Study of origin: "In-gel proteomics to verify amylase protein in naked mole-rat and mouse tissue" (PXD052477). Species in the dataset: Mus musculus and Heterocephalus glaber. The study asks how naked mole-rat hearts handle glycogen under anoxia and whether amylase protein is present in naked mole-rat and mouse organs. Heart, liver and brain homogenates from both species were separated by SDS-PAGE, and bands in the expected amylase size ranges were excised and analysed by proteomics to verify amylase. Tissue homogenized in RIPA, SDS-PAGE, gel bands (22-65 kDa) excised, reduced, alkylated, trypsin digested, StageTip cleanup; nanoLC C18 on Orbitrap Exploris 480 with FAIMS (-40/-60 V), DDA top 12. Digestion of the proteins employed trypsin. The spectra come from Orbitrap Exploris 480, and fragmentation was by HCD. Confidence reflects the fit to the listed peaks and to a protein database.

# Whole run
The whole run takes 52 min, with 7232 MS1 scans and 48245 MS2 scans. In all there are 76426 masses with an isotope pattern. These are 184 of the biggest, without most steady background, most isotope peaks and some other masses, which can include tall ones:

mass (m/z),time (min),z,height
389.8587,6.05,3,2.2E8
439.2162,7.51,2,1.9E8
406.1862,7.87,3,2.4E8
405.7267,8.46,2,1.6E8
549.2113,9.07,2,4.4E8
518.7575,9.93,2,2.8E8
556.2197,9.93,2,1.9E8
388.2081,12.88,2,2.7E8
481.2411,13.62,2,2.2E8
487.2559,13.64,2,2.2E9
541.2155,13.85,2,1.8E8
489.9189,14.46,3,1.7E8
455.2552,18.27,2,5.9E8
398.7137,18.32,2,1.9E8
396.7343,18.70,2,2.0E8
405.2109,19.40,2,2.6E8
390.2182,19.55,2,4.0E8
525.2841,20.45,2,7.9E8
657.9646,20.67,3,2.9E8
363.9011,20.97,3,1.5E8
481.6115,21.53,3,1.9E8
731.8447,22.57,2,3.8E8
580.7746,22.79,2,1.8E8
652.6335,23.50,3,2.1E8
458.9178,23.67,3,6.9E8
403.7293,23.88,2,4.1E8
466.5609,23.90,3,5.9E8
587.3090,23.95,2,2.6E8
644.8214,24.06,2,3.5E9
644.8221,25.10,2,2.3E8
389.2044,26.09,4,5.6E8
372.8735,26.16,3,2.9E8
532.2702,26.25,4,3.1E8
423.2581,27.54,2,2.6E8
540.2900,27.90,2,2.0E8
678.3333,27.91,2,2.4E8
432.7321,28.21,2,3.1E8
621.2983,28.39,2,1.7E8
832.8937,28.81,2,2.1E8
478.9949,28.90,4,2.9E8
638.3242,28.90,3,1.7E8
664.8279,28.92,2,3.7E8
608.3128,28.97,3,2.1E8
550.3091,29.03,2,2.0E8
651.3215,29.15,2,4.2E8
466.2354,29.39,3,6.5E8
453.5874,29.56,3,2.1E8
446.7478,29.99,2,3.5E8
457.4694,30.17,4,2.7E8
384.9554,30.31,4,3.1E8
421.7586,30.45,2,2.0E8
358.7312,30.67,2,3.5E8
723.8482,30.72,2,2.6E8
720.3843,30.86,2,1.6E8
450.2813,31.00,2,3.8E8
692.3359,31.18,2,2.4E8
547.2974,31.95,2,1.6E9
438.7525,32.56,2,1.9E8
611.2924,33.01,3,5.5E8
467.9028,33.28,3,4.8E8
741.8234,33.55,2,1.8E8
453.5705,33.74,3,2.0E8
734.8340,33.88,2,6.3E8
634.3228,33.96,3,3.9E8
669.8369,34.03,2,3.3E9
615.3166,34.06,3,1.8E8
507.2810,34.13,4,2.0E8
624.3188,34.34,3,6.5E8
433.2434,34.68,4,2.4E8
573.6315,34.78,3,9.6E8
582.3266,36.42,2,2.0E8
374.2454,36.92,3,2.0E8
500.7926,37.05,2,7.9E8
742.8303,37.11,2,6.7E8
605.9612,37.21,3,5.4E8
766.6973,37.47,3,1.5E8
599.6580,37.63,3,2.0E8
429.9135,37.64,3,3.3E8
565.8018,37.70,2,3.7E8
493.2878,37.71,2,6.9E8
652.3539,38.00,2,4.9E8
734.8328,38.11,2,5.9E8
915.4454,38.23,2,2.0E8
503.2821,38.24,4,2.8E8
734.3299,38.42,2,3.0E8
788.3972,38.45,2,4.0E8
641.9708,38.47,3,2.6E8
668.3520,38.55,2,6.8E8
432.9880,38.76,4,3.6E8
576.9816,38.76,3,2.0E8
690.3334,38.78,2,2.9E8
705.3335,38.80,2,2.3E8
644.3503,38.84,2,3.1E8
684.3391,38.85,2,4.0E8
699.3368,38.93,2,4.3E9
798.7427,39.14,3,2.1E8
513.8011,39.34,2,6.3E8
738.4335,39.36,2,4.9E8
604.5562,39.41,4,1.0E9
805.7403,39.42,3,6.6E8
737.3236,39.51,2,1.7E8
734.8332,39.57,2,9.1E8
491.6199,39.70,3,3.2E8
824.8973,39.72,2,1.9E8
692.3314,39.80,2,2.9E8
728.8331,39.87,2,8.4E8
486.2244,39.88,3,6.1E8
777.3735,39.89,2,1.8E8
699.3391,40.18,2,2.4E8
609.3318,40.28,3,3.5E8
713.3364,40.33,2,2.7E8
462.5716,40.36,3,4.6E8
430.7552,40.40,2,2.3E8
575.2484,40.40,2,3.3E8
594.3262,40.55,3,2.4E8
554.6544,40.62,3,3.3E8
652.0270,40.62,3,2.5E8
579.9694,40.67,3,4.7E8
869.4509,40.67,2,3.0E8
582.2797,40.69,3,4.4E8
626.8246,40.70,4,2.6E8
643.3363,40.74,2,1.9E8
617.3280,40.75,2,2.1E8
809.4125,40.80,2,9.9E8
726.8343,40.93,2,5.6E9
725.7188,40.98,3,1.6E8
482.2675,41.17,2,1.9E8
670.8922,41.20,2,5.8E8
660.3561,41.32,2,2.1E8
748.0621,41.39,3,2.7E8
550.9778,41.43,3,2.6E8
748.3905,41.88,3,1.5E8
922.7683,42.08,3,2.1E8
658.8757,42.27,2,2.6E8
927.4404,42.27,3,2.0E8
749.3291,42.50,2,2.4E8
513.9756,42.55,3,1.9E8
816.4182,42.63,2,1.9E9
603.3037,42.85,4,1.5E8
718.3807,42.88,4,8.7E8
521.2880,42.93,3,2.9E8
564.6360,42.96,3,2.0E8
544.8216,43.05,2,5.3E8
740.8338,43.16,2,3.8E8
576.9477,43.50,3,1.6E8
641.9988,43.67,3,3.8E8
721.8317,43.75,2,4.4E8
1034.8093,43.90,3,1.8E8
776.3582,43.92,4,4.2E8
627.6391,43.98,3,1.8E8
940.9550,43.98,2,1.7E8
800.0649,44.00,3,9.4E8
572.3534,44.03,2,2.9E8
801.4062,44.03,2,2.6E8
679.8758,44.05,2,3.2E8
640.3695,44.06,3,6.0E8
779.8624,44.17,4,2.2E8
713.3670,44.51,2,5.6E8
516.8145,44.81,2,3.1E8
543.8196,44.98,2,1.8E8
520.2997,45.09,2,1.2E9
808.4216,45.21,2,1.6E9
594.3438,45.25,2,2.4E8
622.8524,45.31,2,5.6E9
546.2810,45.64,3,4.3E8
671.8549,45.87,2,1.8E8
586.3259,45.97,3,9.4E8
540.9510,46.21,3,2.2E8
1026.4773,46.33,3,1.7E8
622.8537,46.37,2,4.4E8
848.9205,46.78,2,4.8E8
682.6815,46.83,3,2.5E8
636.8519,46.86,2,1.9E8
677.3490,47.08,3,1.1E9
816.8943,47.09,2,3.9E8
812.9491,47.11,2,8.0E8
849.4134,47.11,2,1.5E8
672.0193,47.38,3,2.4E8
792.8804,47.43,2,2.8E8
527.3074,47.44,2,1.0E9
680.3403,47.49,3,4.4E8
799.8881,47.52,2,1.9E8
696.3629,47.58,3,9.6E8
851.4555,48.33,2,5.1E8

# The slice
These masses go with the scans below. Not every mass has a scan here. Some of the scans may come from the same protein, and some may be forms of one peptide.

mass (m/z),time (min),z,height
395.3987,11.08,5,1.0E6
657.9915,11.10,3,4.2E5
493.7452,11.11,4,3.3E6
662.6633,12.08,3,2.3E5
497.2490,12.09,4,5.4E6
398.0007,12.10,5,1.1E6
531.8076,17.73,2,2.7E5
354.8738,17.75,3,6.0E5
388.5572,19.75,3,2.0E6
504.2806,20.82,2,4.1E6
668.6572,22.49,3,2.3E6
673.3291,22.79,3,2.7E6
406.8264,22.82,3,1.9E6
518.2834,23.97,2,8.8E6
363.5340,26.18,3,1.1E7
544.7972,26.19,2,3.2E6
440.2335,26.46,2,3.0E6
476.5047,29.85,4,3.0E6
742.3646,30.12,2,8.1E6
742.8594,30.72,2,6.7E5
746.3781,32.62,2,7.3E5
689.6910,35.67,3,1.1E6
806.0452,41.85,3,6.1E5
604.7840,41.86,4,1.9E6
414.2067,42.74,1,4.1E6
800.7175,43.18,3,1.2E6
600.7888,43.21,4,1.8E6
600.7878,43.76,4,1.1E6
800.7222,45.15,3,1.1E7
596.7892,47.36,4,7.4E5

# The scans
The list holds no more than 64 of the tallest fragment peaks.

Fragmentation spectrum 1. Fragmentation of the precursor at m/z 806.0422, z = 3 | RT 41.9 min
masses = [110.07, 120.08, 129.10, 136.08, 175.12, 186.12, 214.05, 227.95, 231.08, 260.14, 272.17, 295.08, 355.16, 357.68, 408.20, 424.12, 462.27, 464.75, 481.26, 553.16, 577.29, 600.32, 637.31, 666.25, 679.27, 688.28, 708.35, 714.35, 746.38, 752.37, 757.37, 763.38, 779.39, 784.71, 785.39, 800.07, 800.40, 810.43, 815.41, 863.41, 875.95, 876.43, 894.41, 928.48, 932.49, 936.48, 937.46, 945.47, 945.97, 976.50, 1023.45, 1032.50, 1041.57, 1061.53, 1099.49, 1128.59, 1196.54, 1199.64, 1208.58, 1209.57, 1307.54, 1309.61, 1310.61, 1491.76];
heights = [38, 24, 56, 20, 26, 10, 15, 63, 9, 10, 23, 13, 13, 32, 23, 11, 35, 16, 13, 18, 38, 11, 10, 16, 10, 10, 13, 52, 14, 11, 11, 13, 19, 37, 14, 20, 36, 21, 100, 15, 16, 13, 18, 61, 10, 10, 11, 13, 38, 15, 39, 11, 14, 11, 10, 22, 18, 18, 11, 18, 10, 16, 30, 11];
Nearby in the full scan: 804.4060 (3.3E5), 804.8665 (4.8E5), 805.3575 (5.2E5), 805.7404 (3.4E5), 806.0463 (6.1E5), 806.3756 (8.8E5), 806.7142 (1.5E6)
Peak labels:
| m/z | ion |
|---|---|
| 175.12 | y1 +R |
| 462.27 | y4 +SSI |
| 577.29 | y5 +D |
| 714.35 | y6 +H |
| 357.68 | y6++ |
| 815.41 | y7 +T |
| 408.20 | y7++ |
| 928.48 | y8 +L |
| 464.75 | y8++ |
| 1041.57 | y9 +I |
| 1128.59 | y10 +S |
| 1199.64 | y11 +A |
| 600.32 | y11++ |
| 1491.76 | y13 +YE |
| 746.38 | y13++ |
| 810.43 | y14++ +K |
| 875.95 | y15++ +M |
| 932.49 | y16++ +I |
| 1061.53 | y18++ +EE |
| 295.08 | b2 +M(ox)M(ox) |
| 424.12 | b3 +E |
| 553.16 | b4 +E |
| 666.25 | b5 +I |
| 688.28 | b11++ |
| 231.08 | b2-CH4SO |
| 679.27 | b11-H2O++ |
| 784.71 | parent-CH4SO+++ |
| 260.14 | MK internal |
| 110.07 | immonium H |
| 136.08 | immonium Y |
Top hit: M(ox)M(ox)EEIMKYEASILTHDSSIR (confidence 90%)

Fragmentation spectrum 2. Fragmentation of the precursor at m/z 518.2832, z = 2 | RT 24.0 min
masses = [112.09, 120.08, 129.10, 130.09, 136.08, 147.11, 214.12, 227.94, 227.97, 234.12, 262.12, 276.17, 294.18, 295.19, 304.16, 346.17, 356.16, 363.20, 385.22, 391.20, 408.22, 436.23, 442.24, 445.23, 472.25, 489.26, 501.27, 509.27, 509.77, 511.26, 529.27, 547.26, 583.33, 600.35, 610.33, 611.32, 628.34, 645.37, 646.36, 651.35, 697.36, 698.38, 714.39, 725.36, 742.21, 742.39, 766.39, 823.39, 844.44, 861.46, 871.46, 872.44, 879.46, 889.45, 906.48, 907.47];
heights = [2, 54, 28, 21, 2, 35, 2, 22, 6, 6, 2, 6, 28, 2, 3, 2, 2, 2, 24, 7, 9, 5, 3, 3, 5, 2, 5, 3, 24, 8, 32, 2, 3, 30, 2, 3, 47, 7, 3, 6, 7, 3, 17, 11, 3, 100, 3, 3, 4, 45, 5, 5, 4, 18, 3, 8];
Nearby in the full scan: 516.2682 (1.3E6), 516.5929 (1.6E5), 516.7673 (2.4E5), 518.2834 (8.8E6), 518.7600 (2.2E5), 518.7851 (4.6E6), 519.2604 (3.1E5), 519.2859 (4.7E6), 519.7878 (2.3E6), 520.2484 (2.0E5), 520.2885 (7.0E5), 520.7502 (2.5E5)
Peak labels:
| m/z | ion |
|---|---|
| 147.11 | y1 +K |
| 294.18 | y2 +F |
| 408.22 | y3 +N |
| 651.35 | y6 +GSV |
| 879.46 | y8 +LD |
| 385.22 | b3 +RLD |
| 442.24 | b4 +G |
| 529.27 | b5 +S |
| 628.34 | b6 +V |
| 742.39 | b7 +N |
| 889.45 | b8 +F |
| 445.23 | b8++ |
| 129.10 | y1-H2O |
| 130.09 | y1-NH3 |
| 276.17 | y2-H2O |
| 391.20 | y3-NH3 |
| 511.26 | b5-H2O |
| 610.33 | b6-H2O |
| 725.36 | b7-NH3 |
| 600.35 | a6 |
| 714.39 | a7 |
| 861.46 | a8 |
| 509.27 | parent-H2O++ |
| 509.77 | parent-NH3++ |
| 214.12 | VN internal |
| 234.12 | NF-CO internal |
| 262.12 | NF internal |
| 112.09 | immonium R-NH3 |
| 120.08 | immonium F |
Top hit: RLDGSVNFK (confidence 99%)

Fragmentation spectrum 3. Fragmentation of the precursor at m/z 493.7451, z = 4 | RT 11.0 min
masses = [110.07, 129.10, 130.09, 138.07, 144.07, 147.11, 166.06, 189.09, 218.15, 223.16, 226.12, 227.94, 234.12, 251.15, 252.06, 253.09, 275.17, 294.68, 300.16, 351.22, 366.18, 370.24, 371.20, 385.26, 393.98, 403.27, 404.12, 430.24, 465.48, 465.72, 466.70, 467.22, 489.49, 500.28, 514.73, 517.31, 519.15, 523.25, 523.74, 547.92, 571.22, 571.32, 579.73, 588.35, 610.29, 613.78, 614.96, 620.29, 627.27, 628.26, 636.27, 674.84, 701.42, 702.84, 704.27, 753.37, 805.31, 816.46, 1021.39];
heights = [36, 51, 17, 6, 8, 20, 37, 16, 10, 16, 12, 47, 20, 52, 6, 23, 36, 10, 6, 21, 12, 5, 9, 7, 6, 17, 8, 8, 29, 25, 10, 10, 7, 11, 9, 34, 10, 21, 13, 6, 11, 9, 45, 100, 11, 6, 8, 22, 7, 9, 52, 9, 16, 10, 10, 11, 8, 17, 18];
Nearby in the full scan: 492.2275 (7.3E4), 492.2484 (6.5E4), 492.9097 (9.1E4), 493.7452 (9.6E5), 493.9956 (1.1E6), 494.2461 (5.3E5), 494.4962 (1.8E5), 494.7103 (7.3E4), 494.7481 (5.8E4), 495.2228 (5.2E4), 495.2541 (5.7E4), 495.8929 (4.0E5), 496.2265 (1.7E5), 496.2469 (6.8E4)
Peak labels:
| m/z | ion |
|---|---|
| 147.11 | y1 +K |
| 218.15 | y2 +A |
| 275.17 | y3 +G |
| 403.27 | y4 +K |
| 517.31 | y5 +N |
| 588.35 | y6 +A |
| 294.68 | y6++ |
| 701.42 | y7 +I |
| 351.22 | y7++ |
| 816.46 | y8 +D |
| 610.29 | y11++ +DC(cam)Q |
| 702.84 | y13++ +GK |
| 753.37 | y14++ +T |
| 620.29 | y17+++ +HDT |
| 465.48 | y17++++ |
| 251.15 | b2 +IH |
| 366.18 | b3 +D |
| 467.22 | b4 +T |
| 514.73 | b9++ |
| 636.27 | b11++ +QD |
| 129.10 | y1-H2O |
| 130.09 | y1-NH3 |
| 385.26 | y4-H2O |
| 500.28 | y5-NH3 |
| 571.32 | y6-NH3 |
| 627.27 | b11-H2O++ |
| 223.16 | a2 |
| 489.49 | parent-NH3++++ |
| 253.09 | HD internal |
| 371.20 | ANKG internal |
| 404.12 | DC(cam)Q internal |
| 519.15 | DC(cam)QD internal |
| 110.07 | immonium H |
| 465.72 | y17++++ isotope |
Top hit: IHDTTGKDC(cam)QDIANKGAK (confidence 99%)

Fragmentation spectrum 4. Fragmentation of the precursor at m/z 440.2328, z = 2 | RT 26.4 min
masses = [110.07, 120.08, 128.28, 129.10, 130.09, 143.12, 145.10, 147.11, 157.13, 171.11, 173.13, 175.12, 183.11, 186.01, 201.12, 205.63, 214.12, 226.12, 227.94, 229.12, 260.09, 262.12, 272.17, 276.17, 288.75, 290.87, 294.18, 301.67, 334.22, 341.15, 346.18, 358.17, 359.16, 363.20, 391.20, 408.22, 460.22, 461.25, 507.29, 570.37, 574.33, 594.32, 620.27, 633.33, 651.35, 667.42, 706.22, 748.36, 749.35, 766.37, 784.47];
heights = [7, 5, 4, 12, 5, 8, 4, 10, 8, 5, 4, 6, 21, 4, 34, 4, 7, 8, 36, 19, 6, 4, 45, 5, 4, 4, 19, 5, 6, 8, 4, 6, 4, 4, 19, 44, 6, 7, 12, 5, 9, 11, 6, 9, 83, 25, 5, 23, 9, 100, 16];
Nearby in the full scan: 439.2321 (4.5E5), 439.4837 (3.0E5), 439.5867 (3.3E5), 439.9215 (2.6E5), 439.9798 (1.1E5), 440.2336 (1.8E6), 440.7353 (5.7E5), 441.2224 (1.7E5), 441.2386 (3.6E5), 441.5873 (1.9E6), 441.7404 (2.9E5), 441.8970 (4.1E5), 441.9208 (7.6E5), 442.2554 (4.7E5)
Relative to scan 2, this peptide measures about 156.10 Da lighter. Recurring here: scan 2's y1, y2, y3 and y6. Moved by the same mass: that scan's b3 to 229.12 (b2 here).
Peak labels:
| m/z | ion |
|---|---|
| 147.11 | y1 +K |
| 294.18 | y2 +F |
| 408.22 | y3 +N |
| 507.29 | y4 +V |
| 594.32 | y5 +S |
| 651.35 | y6 +G |
| 766.37 | y7 +D |
| 229.12 | b2 +LD |
| 129.10 | y1-H2O |
| 130.09 | y1-NH3 |
| 276.17 | y2-H2O |
| 391.20 | y3-NH3 |
| 633.33 | y6-H2O |
| 748.36 | y7-H2O |
| 749.35 | y7-NH3 |
| 201.12 | a2 |
| 214.12 | VN internal |
| 260.09 | DGS internal |
| 358.17 | GSVN internal |
| 359.16 | DGSV internal |
| 120.08 | immonium F |
Top hit: LDGSVNFK (confidence 99%)

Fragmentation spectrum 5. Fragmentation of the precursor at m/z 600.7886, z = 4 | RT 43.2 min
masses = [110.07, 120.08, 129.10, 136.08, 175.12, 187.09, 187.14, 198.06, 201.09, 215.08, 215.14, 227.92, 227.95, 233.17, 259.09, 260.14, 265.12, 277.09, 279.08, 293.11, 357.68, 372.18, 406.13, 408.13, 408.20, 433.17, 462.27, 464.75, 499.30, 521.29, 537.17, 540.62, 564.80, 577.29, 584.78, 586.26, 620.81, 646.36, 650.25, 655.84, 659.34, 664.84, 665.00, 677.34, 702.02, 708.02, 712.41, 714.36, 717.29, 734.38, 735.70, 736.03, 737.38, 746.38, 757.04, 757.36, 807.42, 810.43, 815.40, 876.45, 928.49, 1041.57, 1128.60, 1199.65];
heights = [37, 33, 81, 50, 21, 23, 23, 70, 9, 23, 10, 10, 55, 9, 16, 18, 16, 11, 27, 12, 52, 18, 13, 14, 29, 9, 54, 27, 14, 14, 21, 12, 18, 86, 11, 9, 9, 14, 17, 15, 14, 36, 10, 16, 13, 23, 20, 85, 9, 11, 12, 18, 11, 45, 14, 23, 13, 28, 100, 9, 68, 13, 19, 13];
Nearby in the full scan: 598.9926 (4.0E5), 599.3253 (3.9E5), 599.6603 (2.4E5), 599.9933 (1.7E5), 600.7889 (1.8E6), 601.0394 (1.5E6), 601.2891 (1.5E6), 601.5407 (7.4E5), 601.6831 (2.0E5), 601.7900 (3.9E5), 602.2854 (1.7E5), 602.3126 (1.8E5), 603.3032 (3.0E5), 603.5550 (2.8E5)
Relative to scan 1, this peptide measures about 15.98 Da lighter. Shared peaks include that scan's y7++, y8, y8++, y9, y10, y11, y13++ and y14++. Shifted by that mass: scan 1's b4 to 537.17.
Peak labels:
| m/z | ion |
|---|---|
| 175.12 | y1 +R |
| 462.27 | y4 +SSI |
| 577.29 | y5 +D |
| 714.36 | y6 +H |
| 357.68 | y6++ |
| 815.40 | y7 +T |
| 408.20 | y7++ |
| 928.49 | y8 +L |
| 464.75 | y8++ |
| 1041.57 | y9 +I |
| 521.29 | y9++ |
| 1128.60 | y10 +S |
| 564.80 | y10++ |
| 1199.65 | y11 +A |
| 664.84 | y12++ +E |
| 746.38 | y13++ +Y |
| 810.43 | y14++ +K |
| 540.62 | y14+++ |
| 708.02 | y18+++ |
| 279.08 | b2 +M(ox)M |
| 408.13 | b3 +E |
| 537.17 | b4 +E |
| 650.25 | b5 +I |
| 655.84 | y12-H2O++ |
| 737.38 | y13-H2O++ |
| 215.08 | b2-CH4SO |
| 586.26 | b5-CH4SO |
| 717.29 | b6-CH4SO |
| 584.78 | parent-CH4SO++++ |
| 187.14 | LT-CO internal |
| 201.09 | EA internal |
| 215.14 | LT internal |
| 259.09 | EE internal |
| 260.14 | MK internal |
| 265.12 | YE-CO internal |
| 293.11 | YE internal |
| 372.18 | EEI internal |
| 110.07 | immonium H |
| 136.08 | immonium Y |
Top hit: M(ox)MEEIMKYEASILTHDSSIR (confidence 85%); alternatively MM(ox)EEIMKYEASILTHDSSIR (confidence 15%)
The site of the modification is ambiguous.

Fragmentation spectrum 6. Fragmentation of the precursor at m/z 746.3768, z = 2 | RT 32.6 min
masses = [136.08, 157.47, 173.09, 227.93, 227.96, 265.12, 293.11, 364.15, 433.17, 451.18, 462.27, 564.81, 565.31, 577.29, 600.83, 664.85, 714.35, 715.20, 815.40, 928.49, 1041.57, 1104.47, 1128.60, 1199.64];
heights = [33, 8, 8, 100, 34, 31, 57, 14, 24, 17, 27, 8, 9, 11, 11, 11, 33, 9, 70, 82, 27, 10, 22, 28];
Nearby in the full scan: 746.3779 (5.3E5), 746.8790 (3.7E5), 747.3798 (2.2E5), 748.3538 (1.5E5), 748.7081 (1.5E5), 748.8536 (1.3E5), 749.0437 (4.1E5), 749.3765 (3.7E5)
Relative to scan 5, this peptide measures about 908.39 Da lighter. Recurring here: that scan's y6, y7, y8, y9, y10, y10++, y11 and y12++.
Peak labels:
| m/z | ion |
|---|---|
| 462.27 | y4 |
| 577.29 | y5 +D |
| 714.35 | y6 +H |
| 815.40 | y7 +T |
| 928.49 | y8 +L |
| 1041.57 | y9 +I |
| 1128.60 | y10 +S |
| 564.81 | y10++ |
| 1199.64 | y11 +A |
| 664.85 | y12++ +E |
| 293.11 | b2 +YE |
| 364.15 | b3 +A |
| 451.18 | b4 +S |
| 433.17 | b4-H2O |
| 265.12 | a2 |
| 136.08 | immonium Y |
| 565.31 | y10++ isotope |
Top hit: YEASILTHDSSIR (confidence 99%)

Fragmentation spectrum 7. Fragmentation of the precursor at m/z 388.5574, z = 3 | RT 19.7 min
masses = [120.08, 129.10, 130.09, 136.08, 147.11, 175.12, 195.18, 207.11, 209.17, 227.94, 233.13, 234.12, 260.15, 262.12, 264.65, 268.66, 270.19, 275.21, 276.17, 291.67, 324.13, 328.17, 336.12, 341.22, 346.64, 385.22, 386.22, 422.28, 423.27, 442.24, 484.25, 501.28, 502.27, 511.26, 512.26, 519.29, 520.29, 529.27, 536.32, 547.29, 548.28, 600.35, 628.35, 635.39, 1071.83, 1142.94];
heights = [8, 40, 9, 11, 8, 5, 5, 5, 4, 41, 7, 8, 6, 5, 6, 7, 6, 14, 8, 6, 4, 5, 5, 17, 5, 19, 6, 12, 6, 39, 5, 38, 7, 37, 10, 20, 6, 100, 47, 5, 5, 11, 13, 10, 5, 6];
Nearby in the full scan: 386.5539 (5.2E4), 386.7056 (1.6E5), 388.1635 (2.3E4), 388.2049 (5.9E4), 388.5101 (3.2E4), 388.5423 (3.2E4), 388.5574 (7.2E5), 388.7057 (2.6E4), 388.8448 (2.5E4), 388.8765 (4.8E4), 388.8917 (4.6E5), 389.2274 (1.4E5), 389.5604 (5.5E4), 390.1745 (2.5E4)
Relative to scan 2, this peptide measures about 128.10 Da heavier. Shared peaks include scan 2's b3, b4, b5, b6 and y1. Moved by the same mass: scan 2's y2 to 422.28 (y3 here), y3 to 536.32 (y4 here).
Peak labels:
| m/z | ion |
|---|---|
| 147.11 | y1 +K |
| 275.21 | y2 +K |
| 422.28 | y3 +F |
| 536.32 | y4 +N |
| 268.66 | y4++ |
| 635.39 | y5 +V |
| 270.19 | b2 +RL |
| 385.22 | b3 +D |
| 442.24 | b4 +G |
| 529.27 | b5 +S |
| 628.35 | b6 +V |
| 129.10 | y1-H2O |
| 130.09 | y1-NH3 |
| 519.29 | y4-NH3 |
| 260.15 | y4-NH3++ |
| 511.26 | b5-H2O |
| 501.28 | a5 |
| 600.35 | a6 |
| 234.12 | NF-CO internal |
| 262.12 | NF internal |
| 276.17 | FK internal |
| 120.08 | immonium F |
Top hit: RLDGSVNFKK (confidence 99%)

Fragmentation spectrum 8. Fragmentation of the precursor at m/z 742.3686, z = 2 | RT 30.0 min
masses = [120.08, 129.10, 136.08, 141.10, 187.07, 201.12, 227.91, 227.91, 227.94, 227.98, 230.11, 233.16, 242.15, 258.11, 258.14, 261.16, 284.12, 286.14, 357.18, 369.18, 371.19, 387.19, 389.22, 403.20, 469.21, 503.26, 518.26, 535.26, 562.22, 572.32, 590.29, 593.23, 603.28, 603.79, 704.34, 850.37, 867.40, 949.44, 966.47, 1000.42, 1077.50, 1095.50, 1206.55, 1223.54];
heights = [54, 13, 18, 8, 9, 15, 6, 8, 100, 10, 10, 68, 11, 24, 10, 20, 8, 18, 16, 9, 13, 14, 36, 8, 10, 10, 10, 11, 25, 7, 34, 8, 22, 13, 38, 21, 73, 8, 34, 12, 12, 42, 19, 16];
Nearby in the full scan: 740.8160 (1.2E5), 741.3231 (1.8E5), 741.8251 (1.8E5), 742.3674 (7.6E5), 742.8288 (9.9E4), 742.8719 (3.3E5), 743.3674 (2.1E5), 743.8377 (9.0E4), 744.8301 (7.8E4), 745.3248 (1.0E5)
Peak labels:
| m/z | ion |
|---|---|
| 503.26 | y4 |
| 590.29 | y5 +S |
| 704.34 | y6 +N |
| 867.40 | y7 +Y |
| 966.47 | y8 +V |
| 1223.54 | y10 +QE |
| 261.16 | b2 +FL |
| 389.22 | b3 +Q |
| 518.26 | b4 +E |
| 1095.50 | b9 |
| 129.10 | y1-H2O |
| 258.14 | y2-NH3 |
| 850.37 | y7-NH3 |
| 949.44 | y8-NH3 |
| 1206.55 | y10-NH3 |
| 603.28 | y10-H2O++ |
| 1077.50 | b9-H2O |
| 233.16 | a2 |
| 230.11 | QE-CO internal |
| 242.15 | LQ internal |
| 258.11 | QE internal |
| 357.18 | QEV internal |
| 371.19 | LQE internal |
| 120.08 | immonium F |
| 136.08 | immonium Y |
Top hit: FLQEVYNSNNQK (confidence 90%)

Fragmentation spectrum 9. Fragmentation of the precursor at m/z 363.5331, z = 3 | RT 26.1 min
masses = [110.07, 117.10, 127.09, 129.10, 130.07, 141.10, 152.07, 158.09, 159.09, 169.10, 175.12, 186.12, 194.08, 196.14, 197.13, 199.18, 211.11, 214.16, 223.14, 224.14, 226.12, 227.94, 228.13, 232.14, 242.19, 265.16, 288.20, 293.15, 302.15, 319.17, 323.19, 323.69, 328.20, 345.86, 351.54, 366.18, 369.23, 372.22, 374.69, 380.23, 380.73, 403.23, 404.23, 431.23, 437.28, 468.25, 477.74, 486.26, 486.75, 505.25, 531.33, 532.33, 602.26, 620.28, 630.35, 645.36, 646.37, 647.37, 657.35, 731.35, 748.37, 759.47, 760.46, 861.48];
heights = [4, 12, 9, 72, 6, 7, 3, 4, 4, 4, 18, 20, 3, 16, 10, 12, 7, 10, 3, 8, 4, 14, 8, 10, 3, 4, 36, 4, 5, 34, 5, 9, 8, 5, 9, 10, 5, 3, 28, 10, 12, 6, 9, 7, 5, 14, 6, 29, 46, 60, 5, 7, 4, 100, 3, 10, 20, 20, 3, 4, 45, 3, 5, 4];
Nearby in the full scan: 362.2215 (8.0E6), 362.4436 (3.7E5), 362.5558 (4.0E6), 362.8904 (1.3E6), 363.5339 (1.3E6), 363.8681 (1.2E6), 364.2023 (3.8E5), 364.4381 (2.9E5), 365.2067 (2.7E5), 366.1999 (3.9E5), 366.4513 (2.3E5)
Peak labels:
| m/z | ion |
|---|---|
| 175.12 | y1 +R |
| 232.14 | y2 +G |
| 319.17 | y3 +S |
| 505.25 | y4 +W |
| 620.28 | y5 +D |
| 748.37 | y6 +K |
| 374.69 | y6++ |
| 431.23 | y7++ +L |
| 228.13 | b2 +VQ |
| 158.09 | y1-NH3 |
| 302.15 | y3-NH3 |
| 602.26 | y5-H2O |
| 731.35 | y6-NH3 |
| 366.18 | y6-NH3++ |
| 486.26 | y8-H2O++ |
| 486.75 | y8-NH3++ |
| 211.11 | b2-NH3 |
| 242.19 | LK internal |
| 159.09 | immonium W |
Top hit: VQLKDWSGR (confidence 99%)

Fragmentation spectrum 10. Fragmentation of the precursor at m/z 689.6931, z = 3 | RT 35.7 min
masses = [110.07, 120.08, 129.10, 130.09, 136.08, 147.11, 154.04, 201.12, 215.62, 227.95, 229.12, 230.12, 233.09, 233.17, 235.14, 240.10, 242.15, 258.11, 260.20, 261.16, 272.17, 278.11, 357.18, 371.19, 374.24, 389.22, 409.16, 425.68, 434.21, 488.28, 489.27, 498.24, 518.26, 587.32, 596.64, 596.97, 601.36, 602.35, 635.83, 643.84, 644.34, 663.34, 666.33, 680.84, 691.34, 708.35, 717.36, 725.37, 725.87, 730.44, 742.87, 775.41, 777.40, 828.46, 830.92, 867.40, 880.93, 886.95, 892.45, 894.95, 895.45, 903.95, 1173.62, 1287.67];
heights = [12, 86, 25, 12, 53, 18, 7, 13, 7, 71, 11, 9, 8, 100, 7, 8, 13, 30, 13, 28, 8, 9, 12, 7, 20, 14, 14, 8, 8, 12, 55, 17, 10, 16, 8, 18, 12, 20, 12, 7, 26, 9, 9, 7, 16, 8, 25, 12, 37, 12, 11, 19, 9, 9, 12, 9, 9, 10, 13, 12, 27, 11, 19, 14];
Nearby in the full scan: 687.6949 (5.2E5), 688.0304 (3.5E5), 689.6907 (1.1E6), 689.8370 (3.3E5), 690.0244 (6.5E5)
Against scan 8, this peptide measures about 583.33 Da heavier. The peaks in common include scan 8's b2, b3 and b4. Shifted by that mass: scan 8's y5 to 1173.62 (y10 here), y6 to 1287.67 (y11 here).
Peak labels:
| m/z | ion |
|---|---|
| 147.11 | y1 +K |
| 260.20 | y2 +L |
| 374.24 | y3 +N |
| 489.27 | y4 +N(deam) |
| 602.35 | y5 +I |
| 730.44 | y6 +K |
| 1173.62 | y10 |
| 587.32 | y10++ |
| 1287.67 | y11 +N |
| 644.34 | y11++ |
| 725.87 | y12++ +Y |
| 775.41 | y13++ +V |
| 903.95 | y15++ +QE |
| 261.16 | b2 +FL |
| 389.22 | b3 +Q |
| 518.26 | b4 +E |
| 129.10 | y1-H2O |
| 130.09 | y1-NH3 |
| 635.83 | y11-NH3++ |
| 717.36 | y12-NH3++ |
| 830.92 | y14-H2O++ |
| 894.95 | y15-H2O++ |
| 233.17 | a2 |
| 201.12 | EV-CO internal |
| 229.12 | EV internal |
| 230.12 | QE-CO internal |
| 242.15 | LQ internal |
| 258.11 | QE internal |
| 278.11 | YN internal |
| 357.18 | QEV internal |
| 371.19 | LQE internal |
| 120.08 | immonium F |
| 136.08 | immonium Y |
Top hit: FLQEVYNSNNQKIN(deam)NLK (confidence 90%); alternatively FLQEVYNSNNQKINN(deam)LK (confidence 5%)
The site of the modification is ambiguous.

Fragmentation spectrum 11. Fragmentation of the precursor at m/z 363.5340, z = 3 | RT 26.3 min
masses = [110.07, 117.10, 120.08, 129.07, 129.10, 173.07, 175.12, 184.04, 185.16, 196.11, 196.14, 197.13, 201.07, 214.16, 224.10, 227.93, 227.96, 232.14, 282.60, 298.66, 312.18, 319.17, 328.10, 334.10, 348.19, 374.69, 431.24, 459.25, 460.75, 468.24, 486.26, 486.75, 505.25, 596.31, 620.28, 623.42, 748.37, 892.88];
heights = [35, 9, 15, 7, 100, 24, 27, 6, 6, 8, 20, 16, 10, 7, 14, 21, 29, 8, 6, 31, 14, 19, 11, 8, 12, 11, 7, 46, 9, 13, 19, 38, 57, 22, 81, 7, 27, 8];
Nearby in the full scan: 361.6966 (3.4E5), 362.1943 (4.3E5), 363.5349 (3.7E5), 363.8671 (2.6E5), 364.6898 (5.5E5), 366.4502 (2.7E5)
The same precursor as scan 9 and at about the same time. Recurring here: scan 9's y1, y2, y3, y4, y5, y6 and y6++.
Peak labels:
| m/z | ion |
|---|---|
| 175.12 | y1 +R |
| 232.14 | y2 +G |
| 319.17 | y3 +S |
| 505.25 | y4 +W |
| 620.28 | y5 +D |
| 748.37 | y6 +K |
| 374.69 | y6++ |
| 486.26 | y8-H2O++ |
| 486.75 | y8-NH3++ |
Top hit: VQLKDWSGR (confidence 99%)

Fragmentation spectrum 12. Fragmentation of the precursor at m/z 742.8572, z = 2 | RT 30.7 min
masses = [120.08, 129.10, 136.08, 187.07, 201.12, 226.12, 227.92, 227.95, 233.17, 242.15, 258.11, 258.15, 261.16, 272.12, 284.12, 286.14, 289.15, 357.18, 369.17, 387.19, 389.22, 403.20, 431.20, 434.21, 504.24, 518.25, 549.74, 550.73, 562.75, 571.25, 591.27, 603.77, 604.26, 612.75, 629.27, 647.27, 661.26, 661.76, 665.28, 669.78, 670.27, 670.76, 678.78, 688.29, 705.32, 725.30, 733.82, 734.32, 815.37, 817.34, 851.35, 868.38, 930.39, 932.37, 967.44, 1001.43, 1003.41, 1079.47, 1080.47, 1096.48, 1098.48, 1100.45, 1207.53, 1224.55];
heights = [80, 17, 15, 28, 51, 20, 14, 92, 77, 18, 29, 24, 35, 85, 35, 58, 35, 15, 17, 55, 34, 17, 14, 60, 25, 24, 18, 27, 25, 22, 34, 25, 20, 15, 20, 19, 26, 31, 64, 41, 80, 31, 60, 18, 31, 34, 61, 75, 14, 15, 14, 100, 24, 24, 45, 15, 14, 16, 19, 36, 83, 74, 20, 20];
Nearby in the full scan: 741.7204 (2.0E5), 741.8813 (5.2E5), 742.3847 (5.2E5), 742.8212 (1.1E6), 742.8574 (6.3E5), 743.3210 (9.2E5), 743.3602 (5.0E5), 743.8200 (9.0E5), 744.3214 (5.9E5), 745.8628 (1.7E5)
Relative to scan 8, the neutral mass is about 0.98 Da heavier. Shared peaks include scan 8's b2 and b3. Moved by the same mass: that scan's y4 to 504.24, y5 to 591.27, y6 to 705.32, y7 to 868.38, y8 to 967.44.
Peak labels:
| m/z | ion |
|---|---|
| 504.24 | y4 |
| 591.27 | y5 +S |
| 705.32 | y6 +N |
| 868.38 | y7 +Y |
| 967.44 | y8 +V |
| 1096.48 | y9 +E |
| 1224.55 | y10 +Q |
| 261.16 | b2 +FL |
| 389.22 | b3 +Q |
| 129.10 | y1-H2O |
| 258.15 | y2-H2O |
| 688.29 | y6-NH3 |
| 851.35 | y7-NH3 |
| 1079.47 | y9-NH3 |
| 1207.53 | y10-NH3 |
| 603.77 | y10-H2O++ |
| 604.26 | y10-NH3++ |
| 233.17 | a2 |
| 357.18 | QEV internal |
| 120.08 | immonium F |
| 136.08 | immonium Y |
| 1080.47 | y9-NH3 isotope |
Top hit: FLQEVYNSNNQ(deam)K (confidence 55%); alternatively FLQEVYNSNN(deam)QK (confidence 25%); alternatively FLQEVYNSN(deam)NQK (confidence 15%)
The site of the modification is ambiguous.

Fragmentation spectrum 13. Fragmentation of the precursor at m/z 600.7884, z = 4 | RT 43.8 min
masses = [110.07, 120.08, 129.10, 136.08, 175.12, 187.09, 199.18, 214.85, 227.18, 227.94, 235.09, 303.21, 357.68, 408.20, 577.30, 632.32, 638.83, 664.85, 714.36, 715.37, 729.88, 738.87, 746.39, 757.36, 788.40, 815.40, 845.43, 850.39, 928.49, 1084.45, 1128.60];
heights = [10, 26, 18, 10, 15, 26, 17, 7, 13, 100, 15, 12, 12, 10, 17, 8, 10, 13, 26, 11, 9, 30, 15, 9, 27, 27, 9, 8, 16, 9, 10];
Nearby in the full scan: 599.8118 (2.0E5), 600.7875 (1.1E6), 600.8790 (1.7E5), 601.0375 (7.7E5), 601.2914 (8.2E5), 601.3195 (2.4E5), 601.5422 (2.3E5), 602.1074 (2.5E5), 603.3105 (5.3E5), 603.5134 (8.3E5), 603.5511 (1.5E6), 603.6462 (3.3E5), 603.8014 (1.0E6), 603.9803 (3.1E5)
Peak labels:
| m/z | ion |
|---|---|
| 175.12 | y1 +R |
| 577.30 | y5 |
| 714.36 | y6 +H |
| 357.68 | y6++ |
| 815.40 | y7 +T |
| 928.49 | y8 +L |
| 1128.60 | y10 +SI |
| 664.85 | y12++ +EA |
| 746.39 | y13++ +Y |
| 110.07 | immonium H |
| 136.08 | immonium Y |
Top hit: MM(ox)EEIMKYEASILTHDSSIR (confidence 30%); alternatively MMEEIM(ox)KYEASILTHDSSIR (confidence 30%); alternatively M(ox)MEEIMKYEASILTHDSSIR (confidence 25%)
The site of the modification is ambiguous.

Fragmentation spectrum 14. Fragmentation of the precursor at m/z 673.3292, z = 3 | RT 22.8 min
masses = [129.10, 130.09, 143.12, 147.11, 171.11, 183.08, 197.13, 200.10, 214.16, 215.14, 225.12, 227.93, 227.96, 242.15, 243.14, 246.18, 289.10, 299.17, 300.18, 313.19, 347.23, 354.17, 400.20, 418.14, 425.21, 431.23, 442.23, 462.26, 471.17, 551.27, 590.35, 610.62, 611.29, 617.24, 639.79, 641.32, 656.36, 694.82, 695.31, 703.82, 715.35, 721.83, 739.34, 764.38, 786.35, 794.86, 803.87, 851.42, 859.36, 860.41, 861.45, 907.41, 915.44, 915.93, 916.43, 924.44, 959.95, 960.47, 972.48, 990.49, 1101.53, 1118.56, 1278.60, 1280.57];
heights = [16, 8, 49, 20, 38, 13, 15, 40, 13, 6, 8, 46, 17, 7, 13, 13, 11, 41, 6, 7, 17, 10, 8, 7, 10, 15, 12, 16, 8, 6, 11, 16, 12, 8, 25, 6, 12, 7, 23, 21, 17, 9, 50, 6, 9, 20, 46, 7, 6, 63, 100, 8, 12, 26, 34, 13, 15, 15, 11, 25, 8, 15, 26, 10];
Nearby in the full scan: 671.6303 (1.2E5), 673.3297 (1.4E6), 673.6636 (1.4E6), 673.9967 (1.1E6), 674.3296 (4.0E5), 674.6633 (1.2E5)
Peak labels:
| m/z | ion |
|---|---|
| 147.11 | y1 +K |
| 246.18 | y2 +V |
| 347.23 | y3 +T |
| 462.26 | y4 +D |
| 590.35 | y5 +K |
| 861.45 | y7 +PC(pam) |
| 431.23 | y7++ |
| 990.49 | y8 +E |
| 1118.56 | y9 +Q |
| 1278.60 | y10 +C(cam) |
| 639.79 | y10++ |
| 703.82 | y11++ +Q |
| 739.34 | y12++ +A |
| 803.87 | y13++ +E |
| 860.41 | y14++ +L |
| 924.44 | y15++ +Q |
| 959.95 | y16++ +A |
| 171.11 | b2 +VA |
| 299.17 | b3 +Q |
| 129.10 | y1-H2O |
| 130.09 | y1-NH3 |
| 972.48 | y8-H2O |
| 1101.53 | y9-NH3 |
| 551.27 | y9-NH3++ |
| 694.82 | y11-H2O++ |
| 695.31 | y11-NH3++ |
| 794.86 | y13-H2O++ |
| 915.44 | y15-H2O++ |
| 915.93 | y15-NH3++ |
| 143.12 | a2 |
| 200.10 | AQ internal |
| 214.16 | QL-CO internal |
| 215.14 | LE-CO internal |
| 225.12 | LE-H2O internal |
| 242.15 | QL internal |
| 243.14 | LE internal |
| 289.10 | QC(cam) internal |
| 313.19 | AQL internal |
| 400.20 | PC(pam)K internal |
| 418.14 | C(cam)QE internal |
| 442.23 | AQLE internal |
| 715.35 | PC(pam)KDTV internal |
| 916.43 | y15-NH3++ isotope |
Top hit: VAQLEAQC(cam)QEPC(pam)KDTVK (confidence 75%)

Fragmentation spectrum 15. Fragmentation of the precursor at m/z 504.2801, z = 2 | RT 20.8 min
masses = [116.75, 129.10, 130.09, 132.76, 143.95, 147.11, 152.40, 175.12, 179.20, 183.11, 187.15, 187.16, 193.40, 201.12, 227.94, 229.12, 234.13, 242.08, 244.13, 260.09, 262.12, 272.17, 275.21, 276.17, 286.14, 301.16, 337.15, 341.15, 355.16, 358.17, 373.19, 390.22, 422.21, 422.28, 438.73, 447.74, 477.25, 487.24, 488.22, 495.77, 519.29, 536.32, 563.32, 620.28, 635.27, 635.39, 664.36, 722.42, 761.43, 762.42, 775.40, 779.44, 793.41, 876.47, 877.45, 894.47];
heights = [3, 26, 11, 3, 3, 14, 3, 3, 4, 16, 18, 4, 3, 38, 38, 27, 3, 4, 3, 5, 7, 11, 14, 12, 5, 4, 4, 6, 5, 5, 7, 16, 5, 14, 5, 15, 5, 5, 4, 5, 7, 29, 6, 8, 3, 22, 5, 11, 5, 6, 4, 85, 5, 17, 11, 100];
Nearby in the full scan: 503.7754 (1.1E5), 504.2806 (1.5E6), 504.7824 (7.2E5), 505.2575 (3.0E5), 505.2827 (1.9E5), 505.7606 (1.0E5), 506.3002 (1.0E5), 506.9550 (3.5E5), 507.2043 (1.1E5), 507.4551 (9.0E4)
Against scan 4, the neutral mass is about 128.09 Da heavier. Recurring here: scan 4's b2 and y1. Shifted by that mass: that scan's y2 to 422.28 (y3 here), y3 to 536.32 (y4 here), y4 to 635.39 (y5 here), y5 to 722.42 (y6 here), y6 to 779.44 (y7 here).
Peak labels:
| m/z | ion |
|---|---|
| 147.11 | y1 +K |
| 275.21 | y2 +K |
| 422.28 | y3 +F |
| 536.32 | y4 +N |
| 635.39 | y5 +V |
| 722.42 | y6 +S |
| 779.44 | y7 +G |
| 390.22 | y7++ |
| 894.47 | y8 +D |
| 447.74 | y8++ |
| 229.12 | b2 +LD |
| 286.14 | b3 +G |
| 129.10 | y1-H2O |
| 130.09 | y1-NH3 |
| 519.29 | y4-NH3 |
| 761.43 | y7-H2O |
| 762.42 | y7-NH3 |
| 876.47 | y8-H2O |
| 877.45 | y8-NH3 |
| 438.73 | y8-H2O++ |
| 355.16 | b4-H2O |
| 201.12 | a2 |
| 495.77 | parent-NH3++ |
| 234.13 | NF-CO internal |
| 242.08 | DGS-H2O internal |
| 244.13 | GSV internal |
| 260.09 | DGS internal |
| 262.12 | NF internal |
| 276.17 | FK internal |
| 358.17 | GSVN internal |
Top hit: LDGSVNFKK (confidence 99%)

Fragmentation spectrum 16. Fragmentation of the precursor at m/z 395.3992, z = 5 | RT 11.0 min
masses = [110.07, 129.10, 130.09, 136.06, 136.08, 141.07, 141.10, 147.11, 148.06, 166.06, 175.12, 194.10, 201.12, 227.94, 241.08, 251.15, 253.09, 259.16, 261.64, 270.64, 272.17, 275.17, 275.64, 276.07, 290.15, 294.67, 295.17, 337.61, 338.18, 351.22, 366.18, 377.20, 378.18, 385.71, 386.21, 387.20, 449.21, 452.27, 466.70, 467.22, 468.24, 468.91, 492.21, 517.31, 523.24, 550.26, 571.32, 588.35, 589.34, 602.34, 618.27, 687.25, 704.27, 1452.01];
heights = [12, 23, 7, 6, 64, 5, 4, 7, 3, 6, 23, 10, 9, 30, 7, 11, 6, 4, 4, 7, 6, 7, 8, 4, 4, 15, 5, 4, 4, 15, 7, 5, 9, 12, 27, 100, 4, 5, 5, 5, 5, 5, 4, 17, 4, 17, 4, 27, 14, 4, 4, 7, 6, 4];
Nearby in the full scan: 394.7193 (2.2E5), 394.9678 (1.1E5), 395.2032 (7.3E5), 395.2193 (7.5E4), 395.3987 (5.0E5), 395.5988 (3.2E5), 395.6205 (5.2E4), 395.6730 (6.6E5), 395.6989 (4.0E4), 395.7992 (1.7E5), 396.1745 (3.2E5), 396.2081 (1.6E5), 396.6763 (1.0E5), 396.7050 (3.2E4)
Peak labels:
| m/z | ion |
|---|---|
| 147.11 | y1 +K |
| 275.17 | y3 +GA |
| 517.31 | y5 +NK |
| 259.16 | y5++ |
| 588.35 | y6 +A |
| 294.67 | y6++ |
| 351.22 | y7++ +I |
| 468.91 | y13+++ |
| 251.15 | b2 +IH |
| 366.18 | b3 +D |
| 467.22 | b4 +T |
| 377.20 | b7++ +TGK |
| 290.15 | b8+++ +D |
| 129.10 | y1-H2O |
| 130.09 | y1-NH3 |
| 201.12 | y2-NH3 |
| 571.32 | y6-NH3 |
| 449.21 | b4-H2O |
| 550.26 | b5-H2O |
| 275.64 | b5-H2O++ |
| 338.18 | a3 |
| 110.07 | immonium H |
Top hit: IHDTTGKDC(cam)QDIANKGAK via the M+1 peak (confidence 99%)

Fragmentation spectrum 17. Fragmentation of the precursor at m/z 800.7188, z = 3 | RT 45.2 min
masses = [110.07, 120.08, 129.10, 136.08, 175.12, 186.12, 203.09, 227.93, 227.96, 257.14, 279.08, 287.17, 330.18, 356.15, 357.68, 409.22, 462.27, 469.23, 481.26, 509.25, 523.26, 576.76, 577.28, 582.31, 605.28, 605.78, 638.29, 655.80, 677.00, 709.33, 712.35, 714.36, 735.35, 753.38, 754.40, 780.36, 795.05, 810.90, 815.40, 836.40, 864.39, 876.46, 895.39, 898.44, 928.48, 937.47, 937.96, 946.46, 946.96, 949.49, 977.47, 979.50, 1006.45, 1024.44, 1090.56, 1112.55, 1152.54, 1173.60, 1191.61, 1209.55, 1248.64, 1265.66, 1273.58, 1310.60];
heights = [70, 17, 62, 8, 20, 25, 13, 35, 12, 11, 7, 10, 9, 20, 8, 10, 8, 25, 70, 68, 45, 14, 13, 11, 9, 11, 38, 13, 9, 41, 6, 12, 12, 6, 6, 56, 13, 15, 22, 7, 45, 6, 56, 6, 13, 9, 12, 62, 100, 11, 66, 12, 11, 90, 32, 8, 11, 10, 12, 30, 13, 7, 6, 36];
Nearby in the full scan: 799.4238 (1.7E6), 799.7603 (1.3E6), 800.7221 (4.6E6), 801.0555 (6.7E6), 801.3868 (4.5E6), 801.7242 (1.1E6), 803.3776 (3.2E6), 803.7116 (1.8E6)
Peak labels:
| m/z | ion |
|---|---|
| 175.12 | y1 +R |
| 462.27 | y4 +SSI |
| 714.36 | y6 +HD |
| 357.68 | y6++ |
| 815.40 | y7 +T |
| 928.48 | y8 +L |
| 279.08 | b2 +MM(ox) |
| 110.07 | immonium H |
| 136.08 | immonium Y |
Top hit: MM(ox)EEIMKYEASILTHDSSIR (confidence 45%); alternatively M(ox)MEEIMKYEASILTHDSSIR (confidence 25%); alternatively MMEEIM(ox)KYEASILTHDSSIR (confidence 15%)
The site of the modification is ambiguous.

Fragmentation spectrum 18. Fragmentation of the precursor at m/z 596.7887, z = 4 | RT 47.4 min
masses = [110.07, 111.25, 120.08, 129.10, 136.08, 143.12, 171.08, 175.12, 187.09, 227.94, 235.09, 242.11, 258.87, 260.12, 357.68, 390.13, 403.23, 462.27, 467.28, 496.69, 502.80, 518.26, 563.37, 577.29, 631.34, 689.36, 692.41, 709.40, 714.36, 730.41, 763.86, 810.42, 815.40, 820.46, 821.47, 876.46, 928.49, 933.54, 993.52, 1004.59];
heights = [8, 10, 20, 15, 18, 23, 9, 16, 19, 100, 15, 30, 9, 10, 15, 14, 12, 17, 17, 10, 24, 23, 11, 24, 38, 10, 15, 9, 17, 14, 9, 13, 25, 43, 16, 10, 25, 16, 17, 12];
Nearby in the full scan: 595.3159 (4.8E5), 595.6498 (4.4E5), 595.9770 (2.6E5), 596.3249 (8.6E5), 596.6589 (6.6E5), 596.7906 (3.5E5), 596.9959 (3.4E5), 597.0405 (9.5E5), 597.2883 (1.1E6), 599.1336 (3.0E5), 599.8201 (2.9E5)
Against scan 5, the neutral mass is about 16.00 Da lighter. Recurring here: scan 5's y1, y4, y5, y6, y6++, y7, y8 and y14++.
Peak labels:
| m/z | ion |
|---|---|
| 175.12 | y1 +R |
| 462.27 | y4 +SSI |
| 577.29 | y5 +D |
| 714.36 | y6 +H |
| 357.68 | y6++ |
| 815.40 | y7 +T |
| 928.49 | y8 +L |
| 810.42 | y14++ |
| 235.09 | a2 |
| 390.13 | MEE internal |
| 110.07 | immonium H |
| 136.08 | immonium Y |
Top hit: MMEEIMKYEASILTHDSSIR (confidence 90%)

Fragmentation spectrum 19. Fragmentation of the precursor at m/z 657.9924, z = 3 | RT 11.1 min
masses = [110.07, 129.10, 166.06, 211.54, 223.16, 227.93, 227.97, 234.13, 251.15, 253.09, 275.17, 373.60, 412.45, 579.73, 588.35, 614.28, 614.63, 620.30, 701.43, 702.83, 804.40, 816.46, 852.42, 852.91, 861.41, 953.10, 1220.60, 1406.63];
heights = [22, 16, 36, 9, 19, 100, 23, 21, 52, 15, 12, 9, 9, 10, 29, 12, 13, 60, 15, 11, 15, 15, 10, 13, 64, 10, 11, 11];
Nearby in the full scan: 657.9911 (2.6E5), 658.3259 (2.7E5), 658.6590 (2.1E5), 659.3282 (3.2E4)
Same neutral mass as scan 3, in a different charge state and at about the same time. Shared peaks include that scan's b2, y3, y6, y7, y8 and y17+++.
Peak labels:
| m/z | ion |
|---|---|
| 275.17 | y3 +GAK |
| 588.35 | y6 +ANK |
| 701.43 | y7 +I |
| 816.46 | y8 +D |
| 861.41 | y16++ |
| 620.30 | y17+++ +H |
| 251.15 | b2 +IH |
| 129.10 | y1-H2O |
| 223.16 | a2 |
| 110.07 | immonium H |
Top hit: IHDTTGKDC(cam)QDIANKGAK (confidence 90%)

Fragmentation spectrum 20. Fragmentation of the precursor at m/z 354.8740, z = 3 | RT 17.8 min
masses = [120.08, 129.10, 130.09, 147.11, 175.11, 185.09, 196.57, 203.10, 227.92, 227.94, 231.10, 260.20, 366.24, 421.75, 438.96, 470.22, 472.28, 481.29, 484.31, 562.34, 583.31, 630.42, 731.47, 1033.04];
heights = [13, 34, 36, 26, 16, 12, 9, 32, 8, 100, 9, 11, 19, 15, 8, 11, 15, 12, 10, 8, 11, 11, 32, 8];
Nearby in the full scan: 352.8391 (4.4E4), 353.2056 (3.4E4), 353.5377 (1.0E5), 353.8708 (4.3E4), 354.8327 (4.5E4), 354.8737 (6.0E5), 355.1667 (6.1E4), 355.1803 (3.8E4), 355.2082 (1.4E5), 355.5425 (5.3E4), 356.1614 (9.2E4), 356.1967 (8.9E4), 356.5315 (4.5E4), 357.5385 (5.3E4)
Peak labels:
| m/z | ion |
|---|---|
| 147.11 | y1 +K |
| 260.20 | y2 +I |
| 630.42 | y5 +KEL |
| 731.47 | y6 +T |
| 366.24 | y6++ |
| 481.29 | y8++ +TE |
| 203.10 | b2 +TT |
| 129.10 | y1-H2O |
| 130.09 | y1-NH3 |
| 421.75 | y7-H2O++ |
| 472.28 | y8-H2O++ |
| 185.09 | b2-H2O |
| 175.11 | a2 |
| 231.10 | TE internal |
Top hit: TTETKELIK (confidence 99%)

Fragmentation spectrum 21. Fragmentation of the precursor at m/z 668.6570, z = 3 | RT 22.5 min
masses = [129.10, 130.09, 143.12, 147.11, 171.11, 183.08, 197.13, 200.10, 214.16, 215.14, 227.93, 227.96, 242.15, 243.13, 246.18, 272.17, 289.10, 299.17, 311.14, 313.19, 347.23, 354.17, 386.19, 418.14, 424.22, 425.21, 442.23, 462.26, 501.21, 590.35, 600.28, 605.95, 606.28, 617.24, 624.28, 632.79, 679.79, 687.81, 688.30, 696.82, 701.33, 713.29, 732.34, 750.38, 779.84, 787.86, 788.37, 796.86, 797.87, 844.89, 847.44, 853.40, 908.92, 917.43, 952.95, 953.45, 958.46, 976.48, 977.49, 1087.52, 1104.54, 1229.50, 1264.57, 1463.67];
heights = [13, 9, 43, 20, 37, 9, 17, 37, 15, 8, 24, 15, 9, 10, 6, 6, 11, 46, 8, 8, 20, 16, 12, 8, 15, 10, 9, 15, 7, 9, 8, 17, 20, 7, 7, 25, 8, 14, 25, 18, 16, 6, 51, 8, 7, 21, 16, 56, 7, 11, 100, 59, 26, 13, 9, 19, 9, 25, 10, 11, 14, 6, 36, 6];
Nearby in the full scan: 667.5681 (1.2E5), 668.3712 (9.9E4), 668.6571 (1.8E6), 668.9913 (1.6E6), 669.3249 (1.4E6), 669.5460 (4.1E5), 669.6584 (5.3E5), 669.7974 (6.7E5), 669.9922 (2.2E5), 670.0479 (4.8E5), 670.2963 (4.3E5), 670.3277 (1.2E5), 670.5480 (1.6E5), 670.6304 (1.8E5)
Peak labels:
| m/z | ion |
|---|---|
| 147.11 | y1 +K |
| 246.18 | y2 +V |
| 347.23 | y3 +T |
| 462.26 | y4 +D |
| 590.35 | y5 +K |
| 750.38 | y6 +C(cam) |
| 847.44 | y7 +P |
| 424.22 | y7++ |
| 976.48 | y8 +E |
| 1104.54 | y9 +Q |
| 1264.57 | y10 +C(cam) |
| 632.79 | y10++ |
| 696.82 | y11++ +Q |
| 1463.67 | y12 +A |
| 732.34 | y12++ |
| 796.86 | y13++ +E |
| 853.40 | y14++ +L |
| 917.43 | y15++ +Q |
| 952.95 | y16++ +A |
| 171.11 | b2 +VA |
| 299.17 | b3 +Q |
| 129.10 | y1-H2O |
| 130.09 | y1-NH3 |
| 958.46 | y8-H2O |
| 1087.52 | y9-NH3 |
| 624.28 | y10-NH3++ |
| 687.81 | y11-H2O++ |
| 688.30 | y11-NH3++ |
| 787.86 | y13-H2O++ |
| 844.89 | y14-NH3++ |
| 908.92 | y15-NH3++ |
| 143.12 | a2 |
| 200.10 | AQ internal |
| 214.16 | QL-CO internal |
| 215.14 | LE-CO internal |
| 242.15 | QL internal |
| 243.13 | LE internal |
| 289.10 | QC(cam) internal |
| 313.19 | AQL internal |
| 386.19 | PC(cam)K internal |
| 418.14 | C(cam)QE internal |
| 442.23 | AQLE internal |
| 501.21 | PC(cam)KD internal |
| 701.33 | PC(cam)KDTV internal |
| 953.45 | y16++ isotope |
Top hit: VAQLEAQC(cam)QEPC(cam)KDTVK (confidence 99%)

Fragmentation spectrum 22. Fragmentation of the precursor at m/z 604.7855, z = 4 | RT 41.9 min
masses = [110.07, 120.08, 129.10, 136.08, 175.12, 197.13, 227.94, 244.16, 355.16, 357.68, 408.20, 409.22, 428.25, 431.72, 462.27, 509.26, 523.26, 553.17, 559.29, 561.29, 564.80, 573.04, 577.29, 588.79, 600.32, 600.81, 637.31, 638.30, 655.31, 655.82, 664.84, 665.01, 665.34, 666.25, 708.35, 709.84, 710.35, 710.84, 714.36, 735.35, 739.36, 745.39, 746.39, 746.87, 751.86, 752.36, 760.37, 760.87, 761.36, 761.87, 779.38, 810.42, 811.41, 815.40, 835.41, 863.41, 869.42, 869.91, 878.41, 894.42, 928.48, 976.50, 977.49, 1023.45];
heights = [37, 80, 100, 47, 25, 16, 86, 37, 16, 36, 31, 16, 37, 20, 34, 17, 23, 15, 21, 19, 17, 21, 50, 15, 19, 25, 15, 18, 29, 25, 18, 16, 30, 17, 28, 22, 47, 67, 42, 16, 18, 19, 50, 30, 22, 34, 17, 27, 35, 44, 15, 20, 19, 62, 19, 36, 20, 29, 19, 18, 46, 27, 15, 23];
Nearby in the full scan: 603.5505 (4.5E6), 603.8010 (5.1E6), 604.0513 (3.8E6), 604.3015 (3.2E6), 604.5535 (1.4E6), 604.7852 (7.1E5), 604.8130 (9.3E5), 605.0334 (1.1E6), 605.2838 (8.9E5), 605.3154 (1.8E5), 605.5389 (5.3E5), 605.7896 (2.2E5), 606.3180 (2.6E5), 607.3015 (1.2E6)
Same neutral mass as scan 1, at another charge and at about the same time. Recurring here: scan 1's y6, y6++, y7, y7++, y8, y11++, y13++ and y14++.
Peak labels:
| m/z | ion |
|---|---|
| 175.12 | y1 +R |
| 462.27 | y4 +SSI |
| 577.29 | y5 +D |
| 714.36 | y6 +H |
| 357.68 | y6++ |
| 815.40 | y7 +T |
| 408.20 | y7++ |
| 928.48 | y8 +L |
| 564.80 | y10++ +SI |
| 600.32 | y11++ +A |
| 664.84 | y12++ +E |
| 746.39 | y13++ +Y |
| 810.42 | y14++ +K |
| 665.01 | y17+++ +EIM |
| 553.17 | b4 |
| 666.25 | b5 +I |
| 559.29 | y5-H2O |
| 588.79 | parent-CH4SO++++ |
| 110.07 | immonium H |
| 136.08 | immonium Y |
| 665.34 | y17+++ isotope |
Top hit: M(ox)M(ox)EEIMKYEASILTHDSSIR (confidence 95%)
Apparently also in the isolation window: QLFHPEQLITGKEDAANNYAR (4+), giving y3 409.22, y4 523.26, y5 637.31, y6 708.35, y7 779.38, y9 1023.45

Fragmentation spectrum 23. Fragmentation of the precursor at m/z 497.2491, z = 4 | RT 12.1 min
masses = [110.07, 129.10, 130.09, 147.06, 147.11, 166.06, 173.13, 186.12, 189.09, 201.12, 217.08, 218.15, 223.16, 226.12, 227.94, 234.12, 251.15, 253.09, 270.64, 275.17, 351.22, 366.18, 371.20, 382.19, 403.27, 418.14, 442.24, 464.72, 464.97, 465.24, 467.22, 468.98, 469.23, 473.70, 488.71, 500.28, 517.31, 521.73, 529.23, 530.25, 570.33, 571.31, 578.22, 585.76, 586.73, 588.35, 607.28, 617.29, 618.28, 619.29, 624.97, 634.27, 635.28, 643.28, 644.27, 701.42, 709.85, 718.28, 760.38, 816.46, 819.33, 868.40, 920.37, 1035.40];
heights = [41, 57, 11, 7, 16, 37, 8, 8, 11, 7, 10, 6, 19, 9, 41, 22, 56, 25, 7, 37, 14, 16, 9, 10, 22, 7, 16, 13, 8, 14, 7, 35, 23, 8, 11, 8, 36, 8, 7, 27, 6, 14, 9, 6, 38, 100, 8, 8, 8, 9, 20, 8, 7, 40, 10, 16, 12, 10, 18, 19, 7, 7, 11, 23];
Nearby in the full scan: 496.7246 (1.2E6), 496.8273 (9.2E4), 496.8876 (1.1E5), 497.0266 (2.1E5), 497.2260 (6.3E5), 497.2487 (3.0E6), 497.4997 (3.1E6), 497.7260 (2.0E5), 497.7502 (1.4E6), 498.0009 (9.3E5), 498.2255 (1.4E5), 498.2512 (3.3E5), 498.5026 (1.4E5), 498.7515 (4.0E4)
Compared with scan 19, the neutral mass is about 14.01 Da heavier. The peaks in common include scan 19's b2, y3, y6, y7 and y8. Shifted by that mass, divided by the ion's charge: that scan's y17+++ to 624.97.
Peak labels:
| m/z | ion |
|---|---|
| 147.11 | y1 +K |
| 218.15 | y2 +A |
| 275.17 | y3 +G |
| 403.27 | y4 +K |
| 517.31 | y5 +N |
| 588.35 | y6 +A |
| 701.42 | y7 +I |
| 351.22 | y7++ |
| 816.46 | y8 +D |
| 617.29 | y11++ +DC(pam)Q |
| 709.85 | y13++ +GK |
| 760.38 | y14++ +T |
| 624.97 | y17+++ +HDT |
| 468.98 | y17++++ |
| 251.15 | b2 +IH |
| 366.18 | b3 +D |
| 467.22 | b4 +T |
| 868.40 | b8 |
| 521.73 | b9++ +C(pam) |
| 585.76 | b10++ +Q |
| 643.28 | b11++ +D |
| 129.10 | y1-H2O |
| 130.09 | y1-NH3 |
| 201.12 | y2-NH3 |
| 500.28 | y5-NH3 |
| 571.31 | y6-NH3 |
| 607.28 | b6-H2O |
| 634.27 | b11-H2O++ |
| 223.16 | a2 |
| 186.12 | GK internal |
| 189.09 | DT-CO internal |
| 217.08 | DT internal |
| 253.09 | HD internal |
| 371.20 | ANKG internal |
| 418.14 | DC(pam)Q internal |
| 110.07 | immonium H |
| 469.23 | y17++++ isotope |
Top hit: IHDTTGKDC(pam)QDIANKGAK (confidence 85%)

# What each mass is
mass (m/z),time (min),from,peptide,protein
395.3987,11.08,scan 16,IHDTTGKDC(cam)QDIANKGAK via the M+1 peak,FGG
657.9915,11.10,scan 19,IHDTTGKDC(cam)QDIANKGAK,FGG
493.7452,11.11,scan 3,IHDTTGKDC(cam)QDIANKGAK,FGG
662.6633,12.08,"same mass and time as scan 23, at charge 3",IHDTTGKDC(pam)QDIANKGAK,FGG
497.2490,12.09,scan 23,IHDTTGKDC(pam)QDIANKGAK,FGG
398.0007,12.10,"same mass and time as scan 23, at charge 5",IHDTTGKDC(pam)QDIANKGAK,FGG
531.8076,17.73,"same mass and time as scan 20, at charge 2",TTETKELIK,FGG
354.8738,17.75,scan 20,TTETKELIK,FGG
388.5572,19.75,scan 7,RLDGSVNFKK,FGG
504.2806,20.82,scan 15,LDGSVNFKK,FGG
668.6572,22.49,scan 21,VAQLEAQC(cam)QEPC(cam)KDTVK,FGG
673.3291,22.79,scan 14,VAQLEAQC(cam)QEPC(pam)KDTVK (uncertain),"FGG, if the peptide is right"
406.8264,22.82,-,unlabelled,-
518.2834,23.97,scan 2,RLDGSVNFK,FGG
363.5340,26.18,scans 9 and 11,VQLKDWSGR,FGG
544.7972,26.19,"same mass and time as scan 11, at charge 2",VQLKDWSGR,FGG
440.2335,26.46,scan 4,LDGSVNFK,FGG
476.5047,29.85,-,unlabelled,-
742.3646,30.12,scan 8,FLQEVYNSNNQK,FGG
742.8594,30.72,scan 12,FLQEVYNSNNQ(deam)K (site uncertain),FGG
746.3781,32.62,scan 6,YEASILTHDSSIR,FGG
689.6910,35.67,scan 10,FLQEVYNSNNQKIN(deam)NLK (site uncertain),FGG
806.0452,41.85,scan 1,M(ox)M(ox)EEIMKYEASILTHDSSIR,FGG
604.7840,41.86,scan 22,M(ox)M(ox)EEIMKYEASILTHDSSIR,FGG
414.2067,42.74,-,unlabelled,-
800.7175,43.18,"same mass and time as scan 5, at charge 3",M(ox)MEEIMKYEASILTHDSSIR (site uncertain),FGG
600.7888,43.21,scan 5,M(ox)MEEIMKYEASILTHDSSIR (site uncertain),FGG
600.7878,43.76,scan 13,MM(ox)EEIMKYEASILTHDSSIR (site uncertain),FGG
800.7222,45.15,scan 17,MM(ox)EEIMKYEASILTHDSSIR (site uncertain),FGG
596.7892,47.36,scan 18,MMEEIMKYEASILTHDSSIR,FGG

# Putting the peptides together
- Scans 1, 2, 3, 4, 5, 6, 7, 8, 9, 10, 11, 12, 13, 15, 16, 17, 18, 19, 20, 21, 22 and 23: 12 peptides of Fibrinogen gamma chain (FGG, A0A0P6JI22, Heterocephalus glaber). These scans cover residues 80-88, 115-151, 154-188, 223-232 and 274-282 of its 437 residues. Scan 14 may belong here too.